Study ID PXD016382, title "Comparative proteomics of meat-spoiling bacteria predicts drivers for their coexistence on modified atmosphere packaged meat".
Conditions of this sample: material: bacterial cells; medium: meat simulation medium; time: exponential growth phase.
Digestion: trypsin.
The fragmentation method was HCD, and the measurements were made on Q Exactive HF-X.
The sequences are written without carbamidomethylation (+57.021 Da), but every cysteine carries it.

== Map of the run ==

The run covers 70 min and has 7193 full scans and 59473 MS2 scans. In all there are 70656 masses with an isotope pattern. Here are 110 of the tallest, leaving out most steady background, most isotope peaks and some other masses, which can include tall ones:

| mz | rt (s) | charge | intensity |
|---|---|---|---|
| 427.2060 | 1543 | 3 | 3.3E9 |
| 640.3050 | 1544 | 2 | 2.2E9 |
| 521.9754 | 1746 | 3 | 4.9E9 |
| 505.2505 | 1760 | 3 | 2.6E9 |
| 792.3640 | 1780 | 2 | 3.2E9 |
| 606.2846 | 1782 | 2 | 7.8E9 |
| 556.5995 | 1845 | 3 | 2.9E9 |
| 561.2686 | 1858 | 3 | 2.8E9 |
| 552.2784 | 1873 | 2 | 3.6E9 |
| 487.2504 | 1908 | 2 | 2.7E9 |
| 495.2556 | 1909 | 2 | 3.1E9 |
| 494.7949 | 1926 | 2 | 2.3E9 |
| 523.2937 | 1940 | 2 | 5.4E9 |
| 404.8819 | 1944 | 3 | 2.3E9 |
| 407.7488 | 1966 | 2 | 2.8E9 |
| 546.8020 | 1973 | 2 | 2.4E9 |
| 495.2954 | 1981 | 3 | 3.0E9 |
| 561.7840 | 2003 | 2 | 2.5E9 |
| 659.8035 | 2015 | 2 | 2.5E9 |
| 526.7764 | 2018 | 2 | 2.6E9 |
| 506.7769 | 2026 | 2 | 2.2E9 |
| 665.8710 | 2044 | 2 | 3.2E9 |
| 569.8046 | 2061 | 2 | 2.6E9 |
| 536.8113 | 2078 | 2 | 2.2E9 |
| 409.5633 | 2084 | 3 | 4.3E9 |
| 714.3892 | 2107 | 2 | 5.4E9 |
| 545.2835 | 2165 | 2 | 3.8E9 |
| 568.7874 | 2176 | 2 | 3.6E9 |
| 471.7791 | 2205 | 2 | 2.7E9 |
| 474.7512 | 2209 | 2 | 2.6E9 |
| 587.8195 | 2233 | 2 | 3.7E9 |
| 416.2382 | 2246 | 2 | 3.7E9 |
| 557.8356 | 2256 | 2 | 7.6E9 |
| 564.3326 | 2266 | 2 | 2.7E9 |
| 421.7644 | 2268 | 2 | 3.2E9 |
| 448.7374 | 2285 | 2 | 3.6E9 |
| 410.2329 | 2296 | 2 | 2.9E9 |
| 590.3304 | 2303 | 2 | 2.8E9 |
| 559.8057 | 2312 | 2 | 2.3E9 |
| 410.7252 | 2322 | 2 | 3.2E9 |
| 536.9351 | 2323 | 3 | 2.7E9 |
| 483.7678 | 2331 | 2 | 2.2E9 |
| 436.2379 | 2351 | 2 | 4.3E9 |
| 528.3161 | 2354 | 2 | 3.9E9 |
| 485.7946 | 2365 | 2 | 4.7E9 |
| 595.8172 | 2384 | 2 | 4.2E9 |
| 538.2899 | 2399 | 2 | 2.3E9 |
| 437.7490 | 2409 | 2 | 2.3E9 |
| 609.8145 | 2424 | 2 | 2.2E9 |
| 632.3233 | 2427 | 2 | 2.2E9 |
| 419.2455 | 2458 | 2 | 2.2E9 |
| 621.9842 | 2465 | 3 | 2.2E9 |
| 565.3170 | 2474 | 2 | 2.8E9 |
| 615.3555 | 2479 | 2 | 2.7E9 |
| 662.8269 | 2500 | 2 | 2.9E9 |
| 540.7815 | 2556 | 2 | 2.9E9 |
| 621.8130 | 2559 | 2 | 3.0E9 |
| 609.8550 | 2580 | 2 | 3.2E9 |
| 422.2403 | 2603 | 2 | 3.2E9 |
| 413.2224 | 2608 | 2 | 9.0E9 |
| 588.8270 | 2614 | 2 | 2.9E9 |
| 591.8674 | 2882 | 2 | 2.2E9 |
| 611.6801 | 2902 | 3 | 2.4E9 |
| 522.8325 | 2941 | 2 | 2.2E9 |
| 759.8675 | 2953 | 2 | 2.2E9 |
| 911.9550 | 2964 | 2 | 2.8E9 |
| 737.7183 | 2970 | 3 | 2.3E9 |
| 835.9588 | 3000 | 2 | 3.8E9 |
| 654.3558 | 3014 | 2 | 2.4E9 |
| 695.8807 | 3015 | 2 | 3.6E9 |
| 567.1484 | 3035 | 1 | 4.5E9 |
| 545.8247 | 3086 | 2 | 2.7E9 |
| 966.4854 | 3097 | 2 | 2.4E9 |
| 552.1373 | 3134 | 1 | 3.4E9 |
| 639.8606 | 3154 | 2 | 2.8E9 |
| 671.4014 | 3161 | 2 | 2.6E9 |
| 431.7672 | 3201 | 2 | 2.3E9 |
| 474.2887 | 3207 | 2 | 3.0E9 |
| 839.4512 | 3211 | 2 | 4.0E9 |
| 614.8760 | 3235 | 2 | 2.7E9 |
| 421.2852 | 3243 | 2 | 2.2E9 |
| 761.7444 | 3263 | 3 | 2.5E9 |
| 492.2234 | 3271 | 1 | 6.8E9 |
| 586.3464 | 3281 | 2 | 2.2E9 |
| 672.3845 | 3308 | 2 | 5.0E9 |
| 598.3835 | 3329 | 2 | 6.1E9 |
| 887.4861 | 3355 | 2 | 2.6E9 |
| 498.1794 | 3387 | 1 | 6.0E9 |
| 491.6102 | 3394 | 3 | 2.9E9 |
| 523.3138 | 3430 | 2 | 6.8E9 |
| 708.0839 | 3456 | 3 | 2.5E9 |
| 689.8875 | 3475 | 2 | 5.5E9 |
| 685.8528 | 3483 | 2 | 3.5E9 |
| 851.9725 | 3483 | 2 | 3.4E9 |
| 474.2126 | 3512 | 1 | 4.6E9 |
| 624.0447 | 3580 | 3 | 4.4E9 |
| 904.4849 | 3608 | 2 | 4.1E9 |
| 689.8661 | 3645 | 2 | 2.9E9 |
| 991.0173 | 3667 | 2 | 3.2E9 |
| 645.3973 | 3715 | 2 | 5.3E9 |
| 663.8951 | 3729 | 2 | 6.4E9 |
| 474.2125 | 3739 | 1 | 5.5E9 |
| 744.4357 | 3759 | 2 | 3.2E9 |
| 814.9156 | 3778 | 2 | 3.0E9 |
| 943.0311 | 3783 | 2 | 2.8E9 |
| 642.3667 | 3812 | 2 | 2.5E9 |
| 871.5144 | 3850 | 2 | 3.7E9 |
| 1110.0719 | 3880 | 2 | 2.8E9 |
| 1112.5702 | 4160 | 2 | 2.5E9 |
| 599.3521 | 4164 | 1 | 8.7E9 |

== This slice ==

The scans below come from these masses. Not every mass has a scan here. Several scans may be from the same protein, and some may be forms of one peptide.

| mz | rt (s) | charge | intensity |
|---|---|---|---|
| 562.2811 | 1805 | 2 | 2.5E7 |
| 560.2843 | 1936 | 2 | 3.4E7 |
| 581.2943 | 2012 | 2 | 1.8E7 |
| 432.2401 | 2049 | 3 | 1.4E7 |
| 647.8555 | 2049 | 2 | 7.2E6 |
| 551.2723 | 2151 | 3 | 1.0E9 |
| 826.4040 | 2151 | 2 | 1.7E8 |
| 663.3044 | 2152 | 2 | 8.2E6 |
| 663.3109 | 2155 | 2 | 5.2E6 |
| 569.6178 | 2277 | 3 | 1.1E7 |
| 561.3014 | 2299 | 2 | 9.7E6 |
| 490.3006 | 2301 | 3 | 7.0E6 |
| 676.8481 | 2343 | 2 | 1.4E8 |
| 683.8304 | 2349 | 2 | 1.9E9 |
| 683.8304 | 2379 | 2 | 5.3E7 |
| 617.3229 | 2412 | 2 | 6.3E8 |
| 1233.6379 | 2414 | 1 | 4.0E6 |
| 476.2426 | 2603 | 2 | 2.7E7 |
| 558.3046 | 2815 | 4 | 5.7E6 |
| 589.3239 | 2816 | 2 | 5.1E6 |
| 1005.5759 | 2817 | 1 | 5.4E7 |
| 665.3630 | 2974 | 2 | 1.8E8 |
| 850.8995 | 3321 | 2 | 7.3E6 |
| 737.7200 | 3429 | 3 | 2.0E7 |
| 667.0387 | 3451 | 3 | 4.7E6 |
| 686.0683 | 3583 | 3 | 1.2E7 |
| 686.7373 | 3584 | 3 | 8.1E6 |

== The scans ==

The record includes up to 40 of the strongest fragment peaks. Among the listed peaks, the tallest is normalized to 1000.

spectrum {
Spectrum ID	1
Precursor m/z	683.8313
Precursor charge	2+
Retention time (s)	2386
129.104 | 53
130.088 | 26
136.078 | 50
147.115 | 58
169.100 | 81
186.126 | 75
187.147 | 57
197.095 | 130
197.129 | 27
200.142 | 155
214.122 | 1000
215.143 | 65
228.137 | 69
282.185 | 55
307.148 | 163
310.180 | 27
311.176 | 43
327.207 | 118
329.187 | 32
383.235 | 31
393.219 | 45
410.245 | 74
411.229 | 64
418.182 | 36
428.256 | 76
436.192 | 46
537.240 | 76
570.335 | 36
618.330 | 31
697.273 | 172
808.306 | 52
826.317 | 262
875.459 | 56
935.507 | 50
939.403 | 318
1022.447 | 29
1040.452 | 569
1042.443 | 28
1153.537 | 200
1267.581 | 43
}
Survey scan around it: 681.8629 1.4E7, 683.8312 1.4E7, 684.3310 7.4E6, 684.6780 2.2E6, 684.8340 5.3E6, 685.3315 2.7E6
Leading candidate: VNITLECTECK, probability 99%
Protein: Large ribosomal subunit protein bL33 (rpmG, A0A4R9CG44)
Peak annotations: {"y1-H2O": 129.104, "y1-NH3": 130.088, "y1": 147.115, "a2": 186.126, "internal IT-CO": 187.147, "b2-NH3": 197.095, "internal IT-H2O": 197.129, "internal NI-CO": 200.142, "b2": 214.122, "internal IT": 215.143, "internal NI": 228.137, "y2": 307.148, "b3-NH3": 310.180, "internal NIT-H2O": 311.176, "b3": 327.207, "internal NIT": 329.187, "b4-H2O": 410.245, "b4-NH3": 411.229, "y3-H2O": 418.182, "b4": 428.256, "y3": 436.192, "y4": 537.240, "y5": 697.273, "y6-H2O": 808.306, "y6": 826.317, "y7": 939.403, "y8-H2O": 1022.447, "y8": 1040.452, "y9": 1153.537, "y10": 1267.581}

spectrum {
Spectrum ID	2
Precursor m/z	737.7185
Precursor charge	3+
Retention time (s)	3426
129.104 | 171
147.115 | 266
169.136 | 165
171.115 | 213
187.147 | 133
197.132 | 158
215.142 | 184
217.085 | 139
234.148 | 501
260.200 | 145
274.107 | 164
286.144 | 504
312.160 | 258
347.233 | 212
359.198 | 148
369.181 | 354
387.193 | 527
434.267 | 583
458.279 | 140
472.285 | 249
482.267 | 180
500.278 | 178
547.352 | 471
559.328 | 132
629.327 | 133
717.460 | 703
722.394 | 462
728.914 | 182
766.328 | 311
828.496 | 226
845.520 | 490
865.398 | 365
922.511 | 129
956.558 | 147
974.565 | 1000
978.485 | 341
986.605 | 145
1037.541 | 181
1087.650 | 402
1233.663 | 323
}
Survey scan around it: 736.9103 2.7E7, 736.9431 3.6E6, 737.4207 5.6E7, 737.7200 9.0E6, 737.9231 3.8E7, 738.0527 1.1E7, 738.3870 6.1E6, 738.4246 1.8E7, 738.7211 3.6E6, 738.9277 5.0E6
Leading candidate: HDDMPIGVLPVDSIYTPVSR, probability 90%
Protein: DNA-directed RNA polymerase subunit alpha (rpoA, A0A2R7ZUH6)
Peak annotations: {"internal PVD": 312.160, "y4": 458.279, "y5": 559.328, "y6": 722.394, "b7": 766.328, "b8": 865.398, "y8": 922.511, "b9": 978.485, "y9": 1037.541, "y11": 1233.663}
Likely interfering peptide: LGDTLEQGILSLSK (2+), giving y1 147.115, b2 171.115, y2 234.148, b3 286.144, y3 347.233, b4 387.193, y4 434.267, b5 500.278, y5 547.352, b6 629.327, y7 717.460, y8 845.520, y9 974.565, y10 1087.650

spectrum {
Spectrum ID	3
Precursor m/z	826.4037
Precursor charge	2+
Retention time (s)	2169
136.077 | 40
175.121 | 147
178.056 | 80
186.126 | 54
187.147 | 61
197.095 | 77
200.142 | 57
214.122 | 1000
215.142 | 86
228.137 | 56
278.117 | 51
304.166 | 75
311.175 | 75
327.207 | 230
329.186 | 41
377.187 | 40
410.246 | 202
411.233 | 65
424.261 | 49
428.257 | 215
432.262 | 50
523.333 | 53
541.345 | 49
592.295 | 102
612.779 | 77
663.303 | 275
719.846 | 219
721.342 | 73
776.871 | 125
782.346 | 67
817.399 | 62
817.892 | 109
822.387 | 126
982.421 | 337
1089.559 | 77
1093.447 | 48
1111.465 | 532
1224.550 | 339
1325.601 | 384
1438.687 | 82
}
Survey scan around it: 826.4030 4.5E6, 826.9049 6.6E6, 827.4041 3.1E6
Against scan 1, this peptide measures about 285.14 Da heavier. Recurring here: that scan's b2, b3 and b4. Moved by the same mass: that scan's y1 to 432.262 (y3 here), y2 to 592.295 (y4 here), y3 to 721.342 (y5 here), y4 to 822.387 (y6 here), y5 to 982.421 (y7 here).
Leading candidate: VNITLECTECKER, probability 99%
Protein: Large ribosomal subunit protein bL33 (rpmG, A0A4R9CG44)
Peak annotations: {"y1": 175.121, "a2": 186.126, "internal IT-CO": 187.147, "b2-NH3": 197.095, "internal NI-CO": 200.142, "b2": 214.122, "internal IT": 215.142, "internal NI": 228.137, "y2": 304.166, "internal NIT-H2O": 311.175, "b3": 327.207, "internal NIT": 329.186, "b4-H2O": 410.246, "b4-NH3": 411.233, "b4": 428.257, "y3": 432.262, "b5-H2O": 523.333, "b5": 541.345, "y4": 592.295, "y9++": 612.779, "y10++": 663.303, "y11++": 719.846, "y5": 721.342, "y12++": 776.871, "precursor-H2O++": 817.399, "precursor-NH3++": 817.892, "y6": 822.387, "y7": 982.421, "y8-H2O": 1093.447, "y8": 1111.465, "y9": 1224.550, "y10": 1325.601, "y11": 1438.687}

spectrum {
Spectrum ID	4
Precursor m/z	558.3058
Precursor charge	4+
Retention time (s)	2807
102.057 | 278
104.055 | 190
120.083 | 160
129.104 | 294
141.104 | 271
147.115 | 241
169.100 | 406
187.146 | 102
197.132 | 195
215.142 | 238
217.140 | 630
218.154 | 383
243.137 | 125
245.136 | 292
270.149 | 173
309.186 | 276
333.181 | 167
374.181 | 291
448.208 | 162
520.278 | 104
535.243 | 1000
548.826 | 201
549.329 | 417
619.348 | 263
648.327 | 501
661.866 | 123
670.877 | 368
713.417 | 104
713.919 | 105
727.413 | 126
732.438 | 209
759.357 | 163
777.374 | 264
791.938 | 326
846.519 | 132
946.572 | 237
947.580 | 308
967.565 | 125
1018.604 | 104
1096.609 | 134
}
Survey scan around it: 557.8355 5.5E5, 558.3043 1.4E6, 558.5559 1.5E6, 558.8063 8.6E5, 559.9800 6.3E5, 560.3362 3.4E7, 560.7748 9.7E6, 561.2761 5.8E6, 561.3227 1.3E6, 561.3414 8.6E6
Leading candidate: MIEIEKPRIETIEISDDAK, probability 99%
Protein: DNA-directed RNA polymerase subunit alpha (rpoA, A0A2R7ZUH6)
Peak annotations: {"immonium E": 102.057, "immonium M": 104.055, "y1-H2O": 129.104, "y1": 147.115, "internal TI-CO": 187.146, "internal TI-H2O": 197.132, "internal TI": 215.142, "a2": 217.140, "y2": 218.154, "internal IE": 243.137, "b2": 245.136, "y3": 333.181, "b3": 374.181, "y4": 448.208, "y5": 535.243, "y6": 648.327, "b11-H2O++": 661.866, "b11++": 670.877, "b12++": 727.413, "y7-H2O": 759.357, "y7": 777.374, "b13++": 791.938}

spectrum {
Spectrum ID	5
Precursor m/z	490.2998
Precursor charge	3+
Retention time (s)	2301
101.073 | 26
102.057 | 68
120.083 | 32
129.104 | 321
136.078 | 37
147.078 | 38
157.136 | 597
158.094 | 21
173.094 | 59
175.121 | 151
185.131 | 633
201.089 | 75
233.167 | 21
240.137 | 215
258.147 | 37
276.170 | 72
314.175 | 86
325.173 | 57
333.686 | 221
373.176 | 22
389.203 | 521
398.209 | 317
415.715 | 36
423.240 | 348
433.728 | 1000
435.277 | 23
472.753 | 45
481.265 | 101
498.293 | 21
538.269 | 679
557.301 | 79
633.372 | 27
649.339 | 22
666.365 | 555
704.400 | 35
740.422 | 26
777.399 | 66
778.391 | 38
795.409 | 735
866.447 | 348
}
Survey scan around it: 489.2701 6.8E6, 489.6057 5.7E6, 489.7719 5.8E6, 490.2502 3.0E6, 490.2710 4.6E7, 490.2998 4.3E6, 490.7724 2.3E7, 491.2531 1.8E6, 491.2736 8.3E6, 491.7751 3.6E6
Leading candidate: no peptide assigned

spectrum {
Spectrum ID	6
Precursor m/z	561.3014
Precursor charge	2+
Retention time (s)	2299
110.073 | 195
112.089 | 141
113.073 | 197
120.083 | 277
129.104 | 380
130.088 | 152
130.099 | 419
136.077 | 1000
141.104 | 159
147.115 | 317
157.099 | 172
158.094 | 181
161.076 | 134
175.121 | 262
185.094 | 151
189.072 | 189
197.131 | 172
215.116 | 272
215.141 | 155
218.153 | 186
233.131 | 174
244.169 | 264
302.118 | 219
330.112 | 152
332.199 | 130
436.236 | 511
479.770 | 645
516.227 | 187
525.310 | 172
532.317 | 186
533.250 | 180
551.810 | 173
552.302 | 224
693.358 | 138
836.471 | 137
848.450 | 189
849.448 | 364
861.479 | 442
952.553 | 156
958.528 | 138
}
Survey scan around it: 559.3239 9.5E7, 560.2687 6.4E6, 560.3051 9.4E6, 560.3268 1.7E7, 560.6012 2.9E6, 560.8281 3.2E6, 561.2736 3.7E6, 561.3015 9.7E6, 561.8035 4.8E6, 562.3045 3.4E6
Leading candidate: YPSEISIGQK, probability 99%
Protein: ABC transporter ATP-binding protein (CKN69_08235, A0A2R7ZZB0)
Peak annotations: {"y1-H2O": 129.104, "y1-NH3": 130.088, "immonium Y": 136.077, "y1": 147.115, "a2": 233.131, "y3": 332.199, "y9++": 479.770, "y5": 532.317, "precursor-H2O++": 552.302, "y8": 861.479, "y9": 958.528}

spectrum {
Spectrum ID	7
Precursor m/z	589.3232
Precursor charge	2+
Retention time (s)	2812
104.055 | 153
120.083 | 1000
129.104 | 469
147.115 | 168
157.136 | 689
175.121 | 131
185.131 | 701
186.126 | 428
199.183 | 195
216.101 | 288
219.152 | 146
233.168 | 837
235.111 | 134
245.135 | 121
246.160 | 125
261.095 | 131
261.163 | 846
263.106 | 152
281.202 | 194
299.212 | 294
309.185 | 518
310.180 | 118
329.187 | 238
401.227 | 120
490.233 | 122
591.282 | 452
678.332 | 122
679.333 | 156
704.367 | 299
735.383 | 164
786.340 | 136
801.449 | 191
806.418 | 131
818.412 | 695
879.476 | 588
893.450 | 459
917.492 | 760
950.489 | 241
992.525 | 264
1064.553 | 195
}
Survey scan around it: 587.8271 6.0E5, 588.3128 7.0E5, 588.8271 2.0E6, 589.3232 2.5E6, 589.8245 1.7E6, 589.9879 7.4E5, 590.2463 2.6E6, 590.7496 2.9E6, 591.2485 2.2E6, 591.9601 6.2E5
Leading candidate: IFVNLTDEAR, probability 99%
Protein: DNA-directed RNA polymerase subunit alpha (rpoA, A0A2R7ZUH6)
Peak annotations: {"immonium F": 120.083, "y1": 175.121, "a2": 233.168, "y2": 246.160, "b2": 261.163, "internal NLT": 329.187, "y4": 490.233, "y5": 591.282, "y6": 704.367, "y7": 818.412, "y9": 1064.553}

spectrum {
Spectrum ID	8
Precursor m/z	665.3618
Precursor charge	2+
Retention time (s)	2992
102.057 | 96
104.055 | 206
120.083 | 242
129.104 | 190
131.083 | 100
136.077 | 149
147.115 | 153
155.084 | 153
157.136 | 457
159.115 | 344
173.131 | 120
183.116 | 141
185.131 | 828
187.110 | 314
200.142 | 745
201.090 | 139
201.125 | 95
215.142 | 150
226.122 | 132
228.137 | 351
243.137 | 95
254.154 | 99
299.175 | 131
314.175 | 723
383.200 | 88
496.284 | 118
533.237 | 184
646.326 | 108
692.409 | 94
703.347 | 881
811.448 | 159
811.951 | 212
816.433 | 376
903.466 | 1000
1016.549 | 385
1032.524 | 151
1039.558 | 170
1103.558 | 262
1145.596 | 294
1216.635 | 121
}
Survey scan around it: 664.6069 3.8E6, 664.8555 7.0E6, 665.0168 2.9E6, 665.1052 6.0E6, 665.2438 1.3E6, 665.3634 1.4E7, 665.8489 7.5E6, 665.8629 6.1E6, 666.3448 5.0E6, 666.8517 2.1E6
Leading candidate: LAELSLGLRQDD, probability 99%
Protein: DNA-directed RNA polymerase subunit alpha (rpoA, A0A2R7ZUH6)
Peak annotations: {"immonium E": 102.057, "a2": 157.136, "internal LS-CO": 173.131, "internal LS-H2O": 183.116, "b2": 185.131, "internal AE": 201.090, "internal LS": 201.125, "internal EL-CO": 215.142, "internal EL": 243.137, "b3": 314.175, "b5-H2O": 496.284, "y4": 533.237, "y5": 646.326, "y6": 703.347, "y7": 816.433, "y8": 903.466, "y9": 1016.549, "y10": 1145.596, "y11": 1216.635}

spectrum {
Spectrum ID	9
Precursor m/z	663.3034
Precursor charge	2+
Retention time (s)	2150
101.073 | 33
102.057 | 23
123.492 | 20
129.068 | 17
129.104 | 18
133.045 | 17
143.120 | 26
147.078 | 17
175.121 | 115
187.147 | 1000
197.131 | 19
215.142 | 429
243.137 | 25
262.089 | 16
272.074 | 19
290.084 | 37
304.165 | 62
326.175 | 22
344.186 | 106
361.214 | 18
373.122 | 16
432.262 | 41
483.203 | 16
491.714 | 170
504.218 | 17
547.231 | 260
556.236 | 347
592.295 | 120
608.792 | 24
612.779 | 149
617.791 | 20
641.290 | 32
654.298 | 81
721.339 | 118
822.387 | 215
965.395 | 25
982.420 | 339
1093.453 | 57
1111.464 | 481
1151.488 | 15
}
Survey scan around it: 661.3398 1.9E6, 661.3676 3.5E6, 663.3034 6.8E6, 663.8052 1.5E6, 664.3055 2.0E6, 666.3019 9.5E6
Against scan 3, this peptide measures about 326.20 Da lighter. The two peak together, so the shorter may have broken off the longer in the ion source. Shared peaks include scan 3's y2, y3, y4, y5, y6, y7, y8 and y9++. Moved by the same mass: scan 3's b5 to 215.142 (b2 here).
Leading candidate: TLECTECKER, probability 99%
Protein: Large ribosomal subunit protein bL33 (rpmG, A0A4R9CG44)
Peak annotations: {"immonium E": 102.057, "immonium C(cam)": 133.045, "y1": 175.121, "a2": 187.147, "b2-H2O": 197.131, "b2": 215.142, "internal LE": 243.137, "internal CT": 262.089, "internal EC-H2O": 272.074, "internal EC": 290.084, "y2": 304.165, "b3-H2O": 326.175, "b3": 344.186, "y3": 432.262, "y7-NH3++": 483.203, "y7++": 491.714, "b4": 504.218, "y8-H2O++": 547.231, "y8++": 556.236, "y4": 592.295, "y9++": 612.779, "precursor-H2O++": 654.298, "y5": 721.339, "y6": 822.387, "y7-NH3": 965.395, "y7": 982.420, "y8-H2O": 1093.453, "y8": 1111.464, "b9": 1151.488}

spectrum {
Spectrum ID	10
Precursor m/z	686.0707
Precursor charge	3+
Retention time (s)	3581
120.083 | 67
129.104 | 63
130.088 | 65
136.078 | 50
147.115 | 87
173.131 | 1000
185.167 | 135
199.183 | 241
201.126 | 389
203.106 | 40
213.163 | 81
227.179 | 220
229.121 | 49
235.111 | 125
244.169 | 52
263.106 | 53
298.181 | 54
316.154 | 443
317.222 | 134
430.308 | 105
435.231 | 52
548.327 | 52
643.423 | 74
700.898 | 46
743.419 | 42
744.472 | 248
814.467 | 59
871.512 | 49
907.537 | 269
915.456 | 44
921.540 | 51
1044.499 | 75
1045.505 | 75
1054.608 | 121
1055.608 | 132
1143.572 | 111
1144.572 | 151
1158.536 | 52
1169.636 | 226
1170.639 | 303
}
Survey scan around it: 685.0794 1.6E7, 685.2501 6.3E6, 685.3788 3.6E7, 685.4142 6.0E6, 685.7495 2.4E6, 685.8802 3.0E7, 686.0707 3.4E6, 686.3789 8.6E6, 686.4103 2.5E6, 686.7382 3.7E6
Leading candidate: TTLLNILSTIDKPTNGQVK, probability 90%
Protein: ABC transporter ATP-binding protein (CKN69_08235, A0A2R7ZZB0)
Peak annotations: {"y1-H2O": 129.104, "y1-NH3": 130.088, "y1": 147.115, "b2": 203.106, "b3-H2O": 298.181, "y13++": 700.898, "y7": 743.419, "y15++": 814.467, "y8": 871.512}
Likely interfering peptide: SLDFYTNVLGLK (2+), giving b2 201.126, b3 316.154, y3 317.222, y4 430.308, y6 643.423, y7 744.472, y8 907.537, y9 1054.608, y10 1169.636

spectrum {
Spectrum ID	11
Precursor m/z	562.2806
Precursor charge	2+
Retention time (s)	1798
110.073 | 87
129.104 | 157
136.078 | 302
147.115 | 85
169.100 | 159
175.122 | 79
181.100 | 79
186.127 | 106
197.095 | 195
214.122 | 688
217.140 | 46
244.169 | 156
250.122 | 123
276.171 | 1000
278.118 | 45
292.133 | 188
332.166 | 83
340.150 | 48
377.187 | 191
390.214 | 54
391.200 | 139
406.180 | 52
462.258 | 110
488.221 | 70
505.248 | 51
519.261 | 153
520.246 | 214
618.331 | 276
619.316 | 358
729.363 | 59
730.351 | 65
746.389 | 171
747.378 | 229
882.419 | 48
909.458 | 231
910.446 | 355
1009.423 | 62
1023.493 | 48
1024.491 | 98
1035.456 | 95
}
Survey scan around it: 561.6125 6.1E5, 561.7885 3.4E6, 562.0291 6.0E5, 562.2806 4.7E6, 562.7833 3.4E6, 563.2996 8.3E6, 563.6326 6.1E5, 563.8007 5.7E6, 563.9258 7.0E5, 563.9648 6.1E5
Leading candidate: VNYQVEN(+0.98)TR, probability 99%
Protein: DNA-directed RNA polymerase subunit alpha (rpoA, A0A2R7ZUH6)
Peak annotations: {"immonium Y": 136.078, "y1": 175.122, "a2": 186.127, "b2-NH3": 197.095, "b2": 214.122, "internal NY-CO": 250.122, "y2": 276.171, "internal NY": 278.118, "internal YQ": 292.133, "b3": 377.187, "y3": 391.200, "internal NYQ": 406.180, "b4-NH3": 488.221, "b4": 505.248, "y4": 520.246, "y5": 619.316, "y6-H2O": 729.363, "y6-NH3": 730.351, "y6": 747.378, "y7": 910.446, "y8": 1024.491}

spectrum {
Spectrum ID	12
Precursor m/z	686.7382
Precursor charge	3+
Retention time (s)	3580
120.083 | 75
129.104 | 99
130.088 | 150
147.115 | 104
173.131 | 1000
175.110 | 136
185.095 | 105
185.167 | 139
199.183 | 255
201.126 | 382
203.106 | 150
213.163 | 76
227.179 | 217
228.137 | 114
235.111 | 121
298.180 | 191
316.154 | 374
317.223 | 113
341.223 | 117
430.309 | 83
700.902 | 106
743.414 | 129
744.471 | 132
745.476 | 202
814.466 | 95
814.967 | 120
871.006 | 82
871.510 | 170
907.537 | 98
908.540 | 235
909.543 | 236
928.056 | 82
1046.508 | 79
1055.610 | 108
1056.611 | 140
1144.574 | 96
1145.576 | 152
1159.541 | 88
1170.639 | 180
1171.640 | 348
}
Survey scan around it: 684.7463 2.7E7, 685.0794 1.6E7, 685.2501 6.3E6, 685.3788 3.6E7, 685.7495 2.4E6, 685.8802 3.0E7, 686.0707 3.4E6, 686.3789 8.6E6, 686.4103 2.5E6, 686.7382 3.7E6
Leading candidate: TTLLNILSTIDKPTNGQVK via the M+2 peak, probability 90%
Protein: ABC transporter ATP-binding protein (CKN69_08235, A0A2R7ZZB0)
Peak annotations: {"y1-H2O": 129.104, "y1-NH3": 130.088, "y1": 147.115, "a2": 175.110, "b2-H2O": 185.095, "b2": 203.106, "b3-H2O": 298.180, "internal LLN": 341.223, "y13++": 700.902, "y7": 743.414, "y15++": 814.466, "y15++ isotope": 814.967, "y16++": 871.006, "y8": 871.510}

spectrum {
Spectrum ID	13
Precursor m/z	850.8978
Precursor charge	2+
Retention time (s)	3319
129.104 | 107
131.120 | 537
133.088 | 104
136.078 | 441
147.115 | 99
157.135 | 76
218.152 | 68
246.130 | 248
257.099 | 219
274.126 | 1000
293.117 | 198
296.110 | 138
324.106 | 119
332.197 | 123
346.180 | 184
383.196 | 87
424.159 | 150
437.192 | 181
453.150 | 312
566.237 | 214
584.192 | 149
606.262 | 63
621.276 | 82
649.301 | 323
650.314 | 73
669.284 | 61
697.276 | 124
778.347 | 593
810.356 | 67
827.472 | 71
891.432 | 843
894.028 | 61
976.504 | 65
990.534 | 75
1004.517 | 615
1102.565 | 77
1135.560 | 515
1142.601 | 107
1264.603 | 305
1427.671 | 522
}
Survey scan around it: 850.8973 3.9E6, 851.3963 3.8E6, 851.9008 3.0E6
Leading candidate: unknown

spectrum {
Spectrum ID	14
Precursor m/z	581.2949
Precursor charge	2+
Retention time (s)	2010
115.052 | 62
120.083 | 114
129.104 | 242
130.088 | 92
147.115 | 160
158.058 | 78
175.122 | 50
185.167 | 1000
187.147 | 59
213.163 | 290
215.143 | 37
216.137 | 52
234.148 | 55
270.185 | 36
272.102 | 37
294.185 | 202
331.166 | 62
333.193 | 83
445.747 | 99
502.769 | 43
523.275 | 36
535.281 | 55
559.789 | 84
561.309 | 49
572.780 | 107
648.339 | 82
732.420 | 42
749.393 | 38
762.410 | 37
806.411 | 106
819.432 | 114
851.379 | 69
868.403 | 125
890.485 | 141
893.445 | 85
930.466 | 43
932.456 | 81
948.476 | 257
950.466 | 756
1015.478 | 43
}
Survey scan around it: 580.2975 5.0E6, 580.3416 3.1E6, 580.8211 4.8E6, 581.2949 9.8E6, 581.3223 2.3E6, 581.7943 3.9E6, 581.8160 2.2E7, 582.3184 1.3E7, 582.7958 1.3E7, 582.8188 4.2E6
Leading candidate: (+43.01)-NNPDRVEFK, probability 90%
Protein: Large ribosomal subunit protein bL33 (rpmG, A0A4R9CG44)
Peak annotations: {"immonium F": 120.083, "y1-H2O": 129.104, "y1-NH3": 130.088, "y1": 147.115, "b1": 158.058, "b2": 272.102, "y2": 294.185, "y7++": 445.747, "y8++": 502.769, "precursor-NH3++": 572.780, "b7-NH3": 851.379, "b7": 868.403, "y7": 890.485, "b8": 1015.478}

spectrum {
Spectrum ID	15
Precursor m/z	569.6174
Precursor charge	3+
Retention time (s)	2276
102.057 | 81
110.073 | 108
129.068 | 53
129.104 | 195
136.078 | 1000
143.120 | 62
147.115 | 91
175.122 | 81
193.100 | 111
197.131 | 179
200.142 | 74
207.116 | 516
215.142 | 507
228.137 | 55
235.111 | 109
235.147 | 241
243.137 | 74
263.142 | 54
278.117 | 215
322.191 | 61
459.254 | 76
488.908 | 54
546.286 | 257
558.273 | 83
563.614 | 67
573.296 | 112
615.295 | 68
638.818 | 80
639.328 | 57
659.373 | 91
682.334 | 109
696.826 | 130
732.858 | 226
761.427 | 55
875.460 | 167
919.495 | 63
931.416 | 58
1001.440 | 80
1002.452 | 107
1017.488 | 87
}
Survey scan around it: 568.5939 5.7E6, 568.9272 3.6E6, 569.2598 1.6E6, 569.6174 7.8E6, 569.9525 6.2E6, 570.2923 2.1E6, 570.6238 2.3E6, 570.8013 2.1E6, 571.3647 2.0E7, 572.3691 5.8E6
Leading candidate: EITSMKDNELSHFR, probability 99%
Protein: ABC transporter ATP-binding protein (CKN69_08235, A0A2R7ZZB0)
Peak annotations: {"a1": 102.057, "immonium H": 110.073, "y1": 175.122, "a2": 215.142, "b2": 243.137, "y2": 322.191, "y3": 459.254, "y12+++": 488.908, "y4": 546.286, "precursor-H2O+++": 563.614, "y9++": 573.296, "y10++": 638.818, "y5": 659.373, "y11++": 682.334, "y12++": 732.858, "y8": 1017.488}

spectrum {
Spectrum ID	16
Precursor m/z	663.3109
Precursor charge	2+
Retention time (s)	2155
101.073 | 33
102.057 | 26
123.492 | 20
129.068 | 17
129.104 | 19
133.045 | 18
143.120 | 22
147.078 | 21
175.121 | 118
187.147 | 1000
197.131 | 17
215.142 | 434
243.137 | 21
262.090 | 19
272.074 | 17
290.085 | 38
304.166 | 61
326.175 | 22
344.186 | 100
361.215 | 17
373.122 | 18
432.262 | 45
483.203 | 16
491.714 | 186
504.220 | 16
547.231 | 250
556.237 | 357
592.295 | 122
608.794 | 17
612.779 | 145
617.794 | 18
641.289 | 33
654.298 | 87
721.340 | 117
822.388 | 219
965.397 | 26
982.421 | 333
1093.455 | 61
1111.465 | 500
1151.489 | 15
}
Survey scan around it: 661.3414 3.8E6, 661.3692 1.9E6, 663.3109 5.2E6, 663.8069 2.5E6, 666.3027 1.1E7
Same precursor as scan 9 and at about the same time. Shared peaks include scan 9's y4, y5, y6, y7, y7++, y8, y8++ and y9++.
Leading candidate: TLECTECKER, probability 90%
Protein: Large ribosomal subunit protein bL33 (rpmG, A0A4R9CG44)
Peak annotations: {"immonium E": 102.057, "immonium C(cam)": 133.045, "y1": 175.121, "a2": 187.147, "b2-H2O": 197.131, "b2": 215.142, "internal LE": 243.137, "internal CT": 262.090, "internal EC-H2O": 272.074, "internal EC": 290.085, "y2": 304.166, "b3-H2O": 326.175, "b3": 344.186, "y3": 432.262, "y7-NH3++": 483.203, "y7++": 491.714, "b4": 504.220, "y8-H2O++": 547.231, "y8++": 556.237, "y4": 592.295, "y9++": 612.779, "precursor-H2O++": 654.298, "y5": 721.340, "y6": 822.388, "y7-NH3": 965.397, "y7": 982.421, "y8-H2O": 1093.455, "y8": 1111.465, "b9": 1151.489}

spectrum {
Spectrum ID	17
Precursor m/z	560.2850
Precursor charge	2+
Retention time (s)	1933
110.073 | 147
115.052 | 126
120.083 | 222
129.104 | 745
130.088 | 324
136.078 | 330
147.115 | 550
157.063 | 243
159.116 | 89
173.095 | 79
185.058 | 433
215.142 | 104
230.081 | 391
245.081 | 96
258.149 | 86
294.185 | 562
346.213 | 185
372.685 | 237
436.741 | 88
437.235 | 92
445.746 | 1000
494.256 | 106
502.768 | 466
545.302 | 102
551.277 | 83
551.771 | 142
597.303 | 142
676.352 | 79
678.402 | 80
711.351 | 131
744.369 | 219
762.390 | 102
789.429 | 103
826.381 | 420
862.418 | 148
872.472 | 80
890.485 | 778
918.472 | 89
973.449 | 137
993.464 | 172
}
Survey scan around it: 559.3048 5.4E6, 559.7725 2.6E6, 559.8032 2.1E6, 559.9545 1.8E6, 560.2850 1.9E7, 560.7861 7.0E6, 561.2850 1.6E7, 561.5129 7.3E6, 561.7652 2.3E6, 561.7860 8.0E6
Against scan 14, the neutral mass is about 42.02 Da lighter. Recurring here: scan 14's y1, y2, y7, y7++ and y8++. Shifted by that mass: that scan's b2 to 230.081, b7 to 826.381, b8 to 973.449.
Leading candidate: N(+0.98)NPDRVEFK, probability 90%; NN(+0.98)PDRVEFK, probability 10%
Protein: Large ribosomal subunit protein bL33 (rpmG, A0A4R9CG44)
Peak annotations under the best match: {"immonium F": 120.083, "y1-H2O": 129.104, "y1-NH3": 130.088, "y1": 147.115, "b2": 230.081, "y2": 294.185, "y7-H2O++": 436.741, "y7-NH3++": 437.235, "y7++": 445.746, "y8-NH3++": 494.256, "y8++": 502.768, "precursor-H2O++": 551.277, "precursor-NH3++": 551.771, "internal PDRVE": 597.303, "y5": 678.402, "b7": 826.381, "y7-H2O": 872.472, "y7": 890.485, "b8": 973.449}

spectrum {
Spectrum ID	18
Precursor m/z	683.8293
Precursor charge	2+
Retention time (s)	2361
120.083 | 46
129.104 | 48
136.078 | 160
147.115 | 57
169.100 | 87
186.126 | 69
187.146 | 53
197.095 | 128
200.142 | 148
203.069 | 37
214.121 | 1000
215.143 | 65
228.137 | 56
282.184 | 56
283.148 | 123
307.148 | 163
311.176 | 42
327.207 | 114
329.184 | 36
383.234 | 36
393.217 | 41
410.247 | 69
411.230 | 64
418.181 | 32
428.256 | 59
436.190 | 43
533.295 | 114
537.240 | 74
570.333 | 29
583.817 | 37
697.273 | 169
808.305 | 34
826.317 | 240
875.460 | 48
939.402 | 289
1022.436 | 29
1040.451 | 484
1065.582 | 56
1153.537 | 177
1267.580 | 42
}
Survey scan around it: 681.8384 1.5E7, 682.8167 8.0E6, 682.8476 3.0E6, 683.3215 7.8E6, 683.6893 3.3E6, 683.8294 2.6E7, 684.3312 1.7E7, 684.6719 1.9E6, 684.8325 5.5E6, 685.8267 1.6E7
The same precursor as scan 1 and at about the same time. Shared peaks include scan 1's y3, y4, y5, y6, y7, y8, y9 and y10.
Leading candidate: VNITLECTECK, probability 99%
Protein: Large ribosomal subunit protein bL33 (rpmG, A0A4R9CG44)
Peak annotations: {"y1-H2O": 129.104, "y1": 147.115, "a2": 186.126, "internal IT-CO": 187.146, "b2-NH3": 197.095, "internal NI-CO": 200.142, "b2": 214.121, "internal IT": 215.143, "internal NI": 228.137, "y2": 307.148, "internal NIT-H2O": 311.176, "b3": 327.207, "internal NIT": 329.184, "b4-H2O": 410.247, "b4-NH3": 411.230, "y3-H2O": 418.181, "b4": 428.256, "y3": 436.190, "y4": 537.240, "y5": 697.273, "y6-H2O": 808.305, "y6": 826.317, "y7": 939.402, "y8-H2O": 1022.436, "y8": 1040.451, "y9": 1153.537, "y10": 1267.580}

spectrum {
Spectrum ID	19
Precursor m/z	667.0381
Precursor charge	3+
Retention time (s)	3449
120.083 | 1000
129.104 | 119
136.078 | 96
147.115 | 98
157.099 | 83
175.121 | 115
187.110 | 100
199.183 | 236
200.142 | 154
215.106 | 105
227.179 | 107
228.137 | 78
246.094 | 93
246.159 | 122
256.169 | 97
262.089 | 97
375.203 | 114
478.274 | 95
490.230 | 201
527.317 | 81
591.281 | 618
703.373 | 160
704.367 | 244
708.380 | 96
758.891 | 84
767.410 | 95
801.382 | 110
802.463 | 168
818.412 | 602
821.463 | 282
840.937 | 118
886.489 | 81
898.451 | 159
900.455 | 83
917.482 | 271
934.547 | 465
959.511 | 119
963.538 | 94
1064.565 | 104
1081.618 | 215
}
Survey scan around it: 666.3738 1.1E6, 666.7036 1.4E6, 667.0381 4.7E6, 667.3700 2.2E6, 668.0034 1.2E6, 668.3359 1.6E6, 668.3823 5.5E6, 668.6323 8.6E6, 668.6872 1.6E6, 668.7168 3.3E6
Leading candidate: ILTEHLNIFVNLTDEAR via the M+1 peak, probability 99%
Protein: DNA-directed RNA polymerase subunit alpha (rpoA, A0A2R7ZUH6)
Peak annotations: {"immonium F": 120.083, "y1": 175.121, "a2": 199.183, "internal LN-CO": 200.142, "b2": 227.179, "internal LN": 228.137, "y2": 246.159, "y3": 375.203, "y4": 490.230, "y5": 591.281, "y6": 704.367, "y7-NH3": 801.382, "y7": 818.412, "b7": 821.463, "y8-NH3": 900.455, "y8": 917.482, "b8": 934.547, "b9": 1081.618}

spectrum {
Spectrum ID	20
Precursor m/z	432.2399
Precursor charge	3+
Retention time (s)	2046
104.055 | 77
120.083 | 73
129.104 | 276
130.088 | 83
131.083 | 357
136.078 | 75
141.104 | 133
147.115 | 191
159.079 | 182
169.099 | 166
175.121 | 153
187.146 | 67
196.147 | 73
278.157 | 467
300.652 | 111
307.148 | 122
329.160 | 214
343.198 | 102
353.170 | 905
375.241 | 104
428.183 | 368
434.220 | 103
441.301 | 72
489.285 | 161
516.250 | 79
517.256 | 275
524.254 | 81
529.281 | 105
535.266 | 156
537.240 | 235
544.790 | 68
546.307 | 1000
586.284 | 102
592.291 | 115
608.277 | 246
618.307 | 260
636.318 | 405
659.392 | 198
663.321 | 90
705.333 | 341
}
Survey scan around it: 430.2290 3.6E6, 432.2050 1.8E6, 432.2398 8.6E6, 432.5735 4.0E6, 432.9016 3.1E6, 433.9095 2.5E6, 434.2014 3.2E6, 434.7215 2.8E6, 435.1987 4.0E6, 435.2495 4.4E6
Leading candidate: RGYGTTLGNSLR, probability 99%
Protein: DNA-directed RNA polymerase subunit alpha (rpoA, A0A2R7ZUH6)
Peak annotations: {"immonium Y": 136.078, "y1": 175.121, "y3": 375.241, "b4": 434.220, "y4": 489.285, "b5-H2O": 517.256, "y5-NH3": 529.281, "b5": 535.266, "y5": 546.307, "b6-H2O": 618.307, "b6": 636.318, "y6": 659.392}

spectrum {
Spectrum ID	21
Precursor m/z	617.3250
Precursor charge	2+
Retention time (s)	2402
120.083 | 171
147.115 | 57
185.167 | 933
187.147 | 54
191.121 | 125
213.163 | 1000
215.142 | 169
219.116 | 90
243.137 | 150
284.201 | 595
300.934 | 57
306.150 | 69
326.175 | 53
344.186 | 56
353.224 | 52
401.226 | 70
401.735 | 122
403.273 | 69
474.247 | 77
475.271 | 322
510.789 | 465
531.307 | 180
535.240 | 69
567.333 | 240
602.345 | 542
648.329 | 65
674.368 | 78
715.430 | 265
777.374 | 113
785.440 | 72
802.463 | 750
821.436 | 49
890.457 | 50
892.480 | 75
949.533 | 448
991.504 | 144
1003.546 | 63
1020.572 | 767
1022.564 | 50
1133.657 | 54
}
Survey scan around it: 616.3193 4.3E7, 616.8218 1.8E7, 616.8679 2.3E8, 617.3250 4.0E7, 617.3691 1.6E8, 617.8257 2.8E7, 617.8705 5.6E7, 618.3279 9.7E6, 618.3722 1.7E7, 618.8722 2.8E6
Relative to scan 4, the neutral mass is about 996.56 Da lighter. Recurring here: that scan's y1, y5, y6 and y7.
Leading candidate: IETIEISDDAK, probability 90%
Protein: DNA-directed RNA polymerase subunit alpha (rpoA, A0A2R7ZUH6)
Peak annotations: {"y1": 147.115, "a2": 215.142, "b2": 243.137, "b3-H2O": 326.175, "b3": 344.186, "y5": 535.240, "y6": 648.329, "y7": 777.374, "y8": 890.457, "y9": 991.504}
Likely interfering peptide: VLAFSIANNRK (2+), giving b2 213.163, b3 284.201, y4 531.307, y5 602.345, y6 715.430, y7 802.463, y8 949.533, y9 1020.572, y10 1133.657

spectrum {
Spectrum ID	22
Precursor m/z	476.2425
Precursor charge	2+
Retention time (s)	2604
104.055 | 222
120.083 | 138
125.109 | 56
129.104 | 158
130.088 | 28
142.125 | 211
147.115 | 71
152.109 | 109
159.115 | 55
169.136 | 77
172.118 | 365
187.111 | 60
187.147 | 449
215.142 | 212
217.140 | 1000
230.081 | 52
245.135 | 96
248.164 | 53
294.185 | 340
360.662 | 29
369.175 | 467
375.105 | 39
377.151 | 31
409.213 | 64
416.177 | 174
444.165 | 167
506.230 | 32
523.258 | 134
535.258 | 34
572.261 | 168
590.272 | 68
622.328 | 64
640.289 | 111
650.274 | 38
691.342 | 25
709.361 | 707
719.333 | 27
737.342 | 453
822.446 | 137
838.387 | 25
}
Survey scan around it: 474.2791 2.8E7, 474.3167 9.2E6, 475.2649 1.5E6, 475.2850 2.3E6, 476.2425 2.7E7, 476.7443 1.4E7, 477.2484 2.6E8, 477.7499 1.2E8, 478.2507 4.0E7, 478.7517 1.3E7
Leading candidate: LTTDSASEK, probability 50%; something else, probability 50%
Protein: DUF916 and DUF3324 domain-containing protein (RAK27_11295, A0AAW9K7L5), if the peptide is right
Peak annotations: {"y1-H2O": 129.104, "y1-NH3": 130.088, "y1": 147.115, "a2": 187.147, "b2": 215.142, "y7-NH3++": 360.662, "y7++": 369.175, "y7-H2O": 719.333, "y7": 737.342, "y8": 838.387}

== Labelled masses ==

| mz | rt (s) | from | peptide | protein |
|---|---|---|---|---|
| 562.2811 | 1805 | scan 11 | VNYQVEN(+0.98)TR | rpoA |
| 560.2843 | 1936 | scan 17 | N(+0.98)NPDRVEFK (site uncertain) | rpmG |
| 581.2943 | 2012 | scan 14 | (+43.01)-NNPDRVEFK | rpmG |
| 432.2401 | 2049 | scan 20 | RGYGTTLGNSLR | rpoA |
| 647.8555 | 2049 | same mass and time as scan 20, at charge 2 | RGYGTTLGNSLR | rpoA |
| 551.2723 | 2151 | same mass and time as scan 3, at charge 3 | VNITLECTECKER | rpmG |
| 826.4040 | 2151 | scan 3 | VNITLECTECKER | rpmG |
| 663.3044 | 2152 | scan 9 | TLECTECKER | rpmG |
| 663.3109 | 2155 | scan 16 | TLECTECKER | rpmG |
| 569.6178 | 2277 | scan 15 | EITSMKDNELSHFR | ABC transporter ATP-binding protein (A0A2R7ZZB0) |
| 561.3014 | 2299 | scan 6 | YPSEISIGQK | ABC transporter ATP-binding protein (A0A2R7ZZB0) |
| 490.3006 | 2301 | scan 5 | no label | - |
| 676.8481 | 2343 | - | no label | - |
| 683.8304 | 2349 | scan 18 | VNITLECTECK | rpmG |
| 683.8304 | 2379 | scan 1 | VNITLECTECK | rpmG |
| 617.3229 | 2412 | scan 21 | IETIEISDDAK | rpoA |
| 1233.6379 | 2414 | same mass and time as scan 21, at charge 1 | IETIEISDDAK | rpoA |
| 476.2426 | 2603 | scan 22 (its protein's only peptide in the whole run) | LTTDSASEK (only a guess) | DUF916 and DUF3324 domain-containing protein (A0AAW9K7L5), if the peptide is right (rests on one peptide) |
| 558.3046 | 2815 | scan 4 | MIEIEKPRIETIEISDDAK | rpoA |
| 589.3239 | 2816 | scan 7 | IFVNLTDEAR | rpoA |
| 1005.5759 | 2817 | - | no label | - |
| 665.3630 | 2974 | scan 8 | LAELSLGLRQDD | rpoA |
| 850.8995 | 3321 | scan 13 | no label | - |
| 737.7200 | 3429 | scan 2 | HDDMPIGVLPVDSIYTPVSR | rpoA |
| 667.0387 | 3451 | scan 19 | ILTEHLNIFVNLTDEAR via the M+1 peak | rpoA |
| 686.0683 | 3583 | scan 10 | TTLLNILSTIDKPTNGQVK | ABC transporter ATP-binding protein (A0A2R7ZZB0) |
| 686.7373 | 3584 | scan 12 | TTLLNILSTIDKPTNGQVK via the M+2 peak | ABC transporter ATP-binding protein (A0A2R7ZZB0) |

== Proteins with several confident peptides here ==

- Scans 1, 3, 9, 14, 16, 17 and 18: 4 peptides of Large ribosomal subunit protein bL33 (rpmG, A0A4R9CG44). These scans cover residues 3-15 and 25-33 of its 49 residues.
- Scans 2, 4, 7, 8, 11, 19, 20 and 21: 8 peptides of DNA-directed RNA polymerase subunit alpha (rpoA, A0A2R7ZUH6). These scans cover residues 1-19, 30-41, 156-184, 216-232 and 303-314 of its 314 residues.
- Scans 6, 10, 12 and 15: 3 peptides of ABC transporter ATP-binding protein (CKN69_08235, A0A2R7ZZB0). These scans cover residues 48-66, 71-84 and 141-150 of its 255 residues.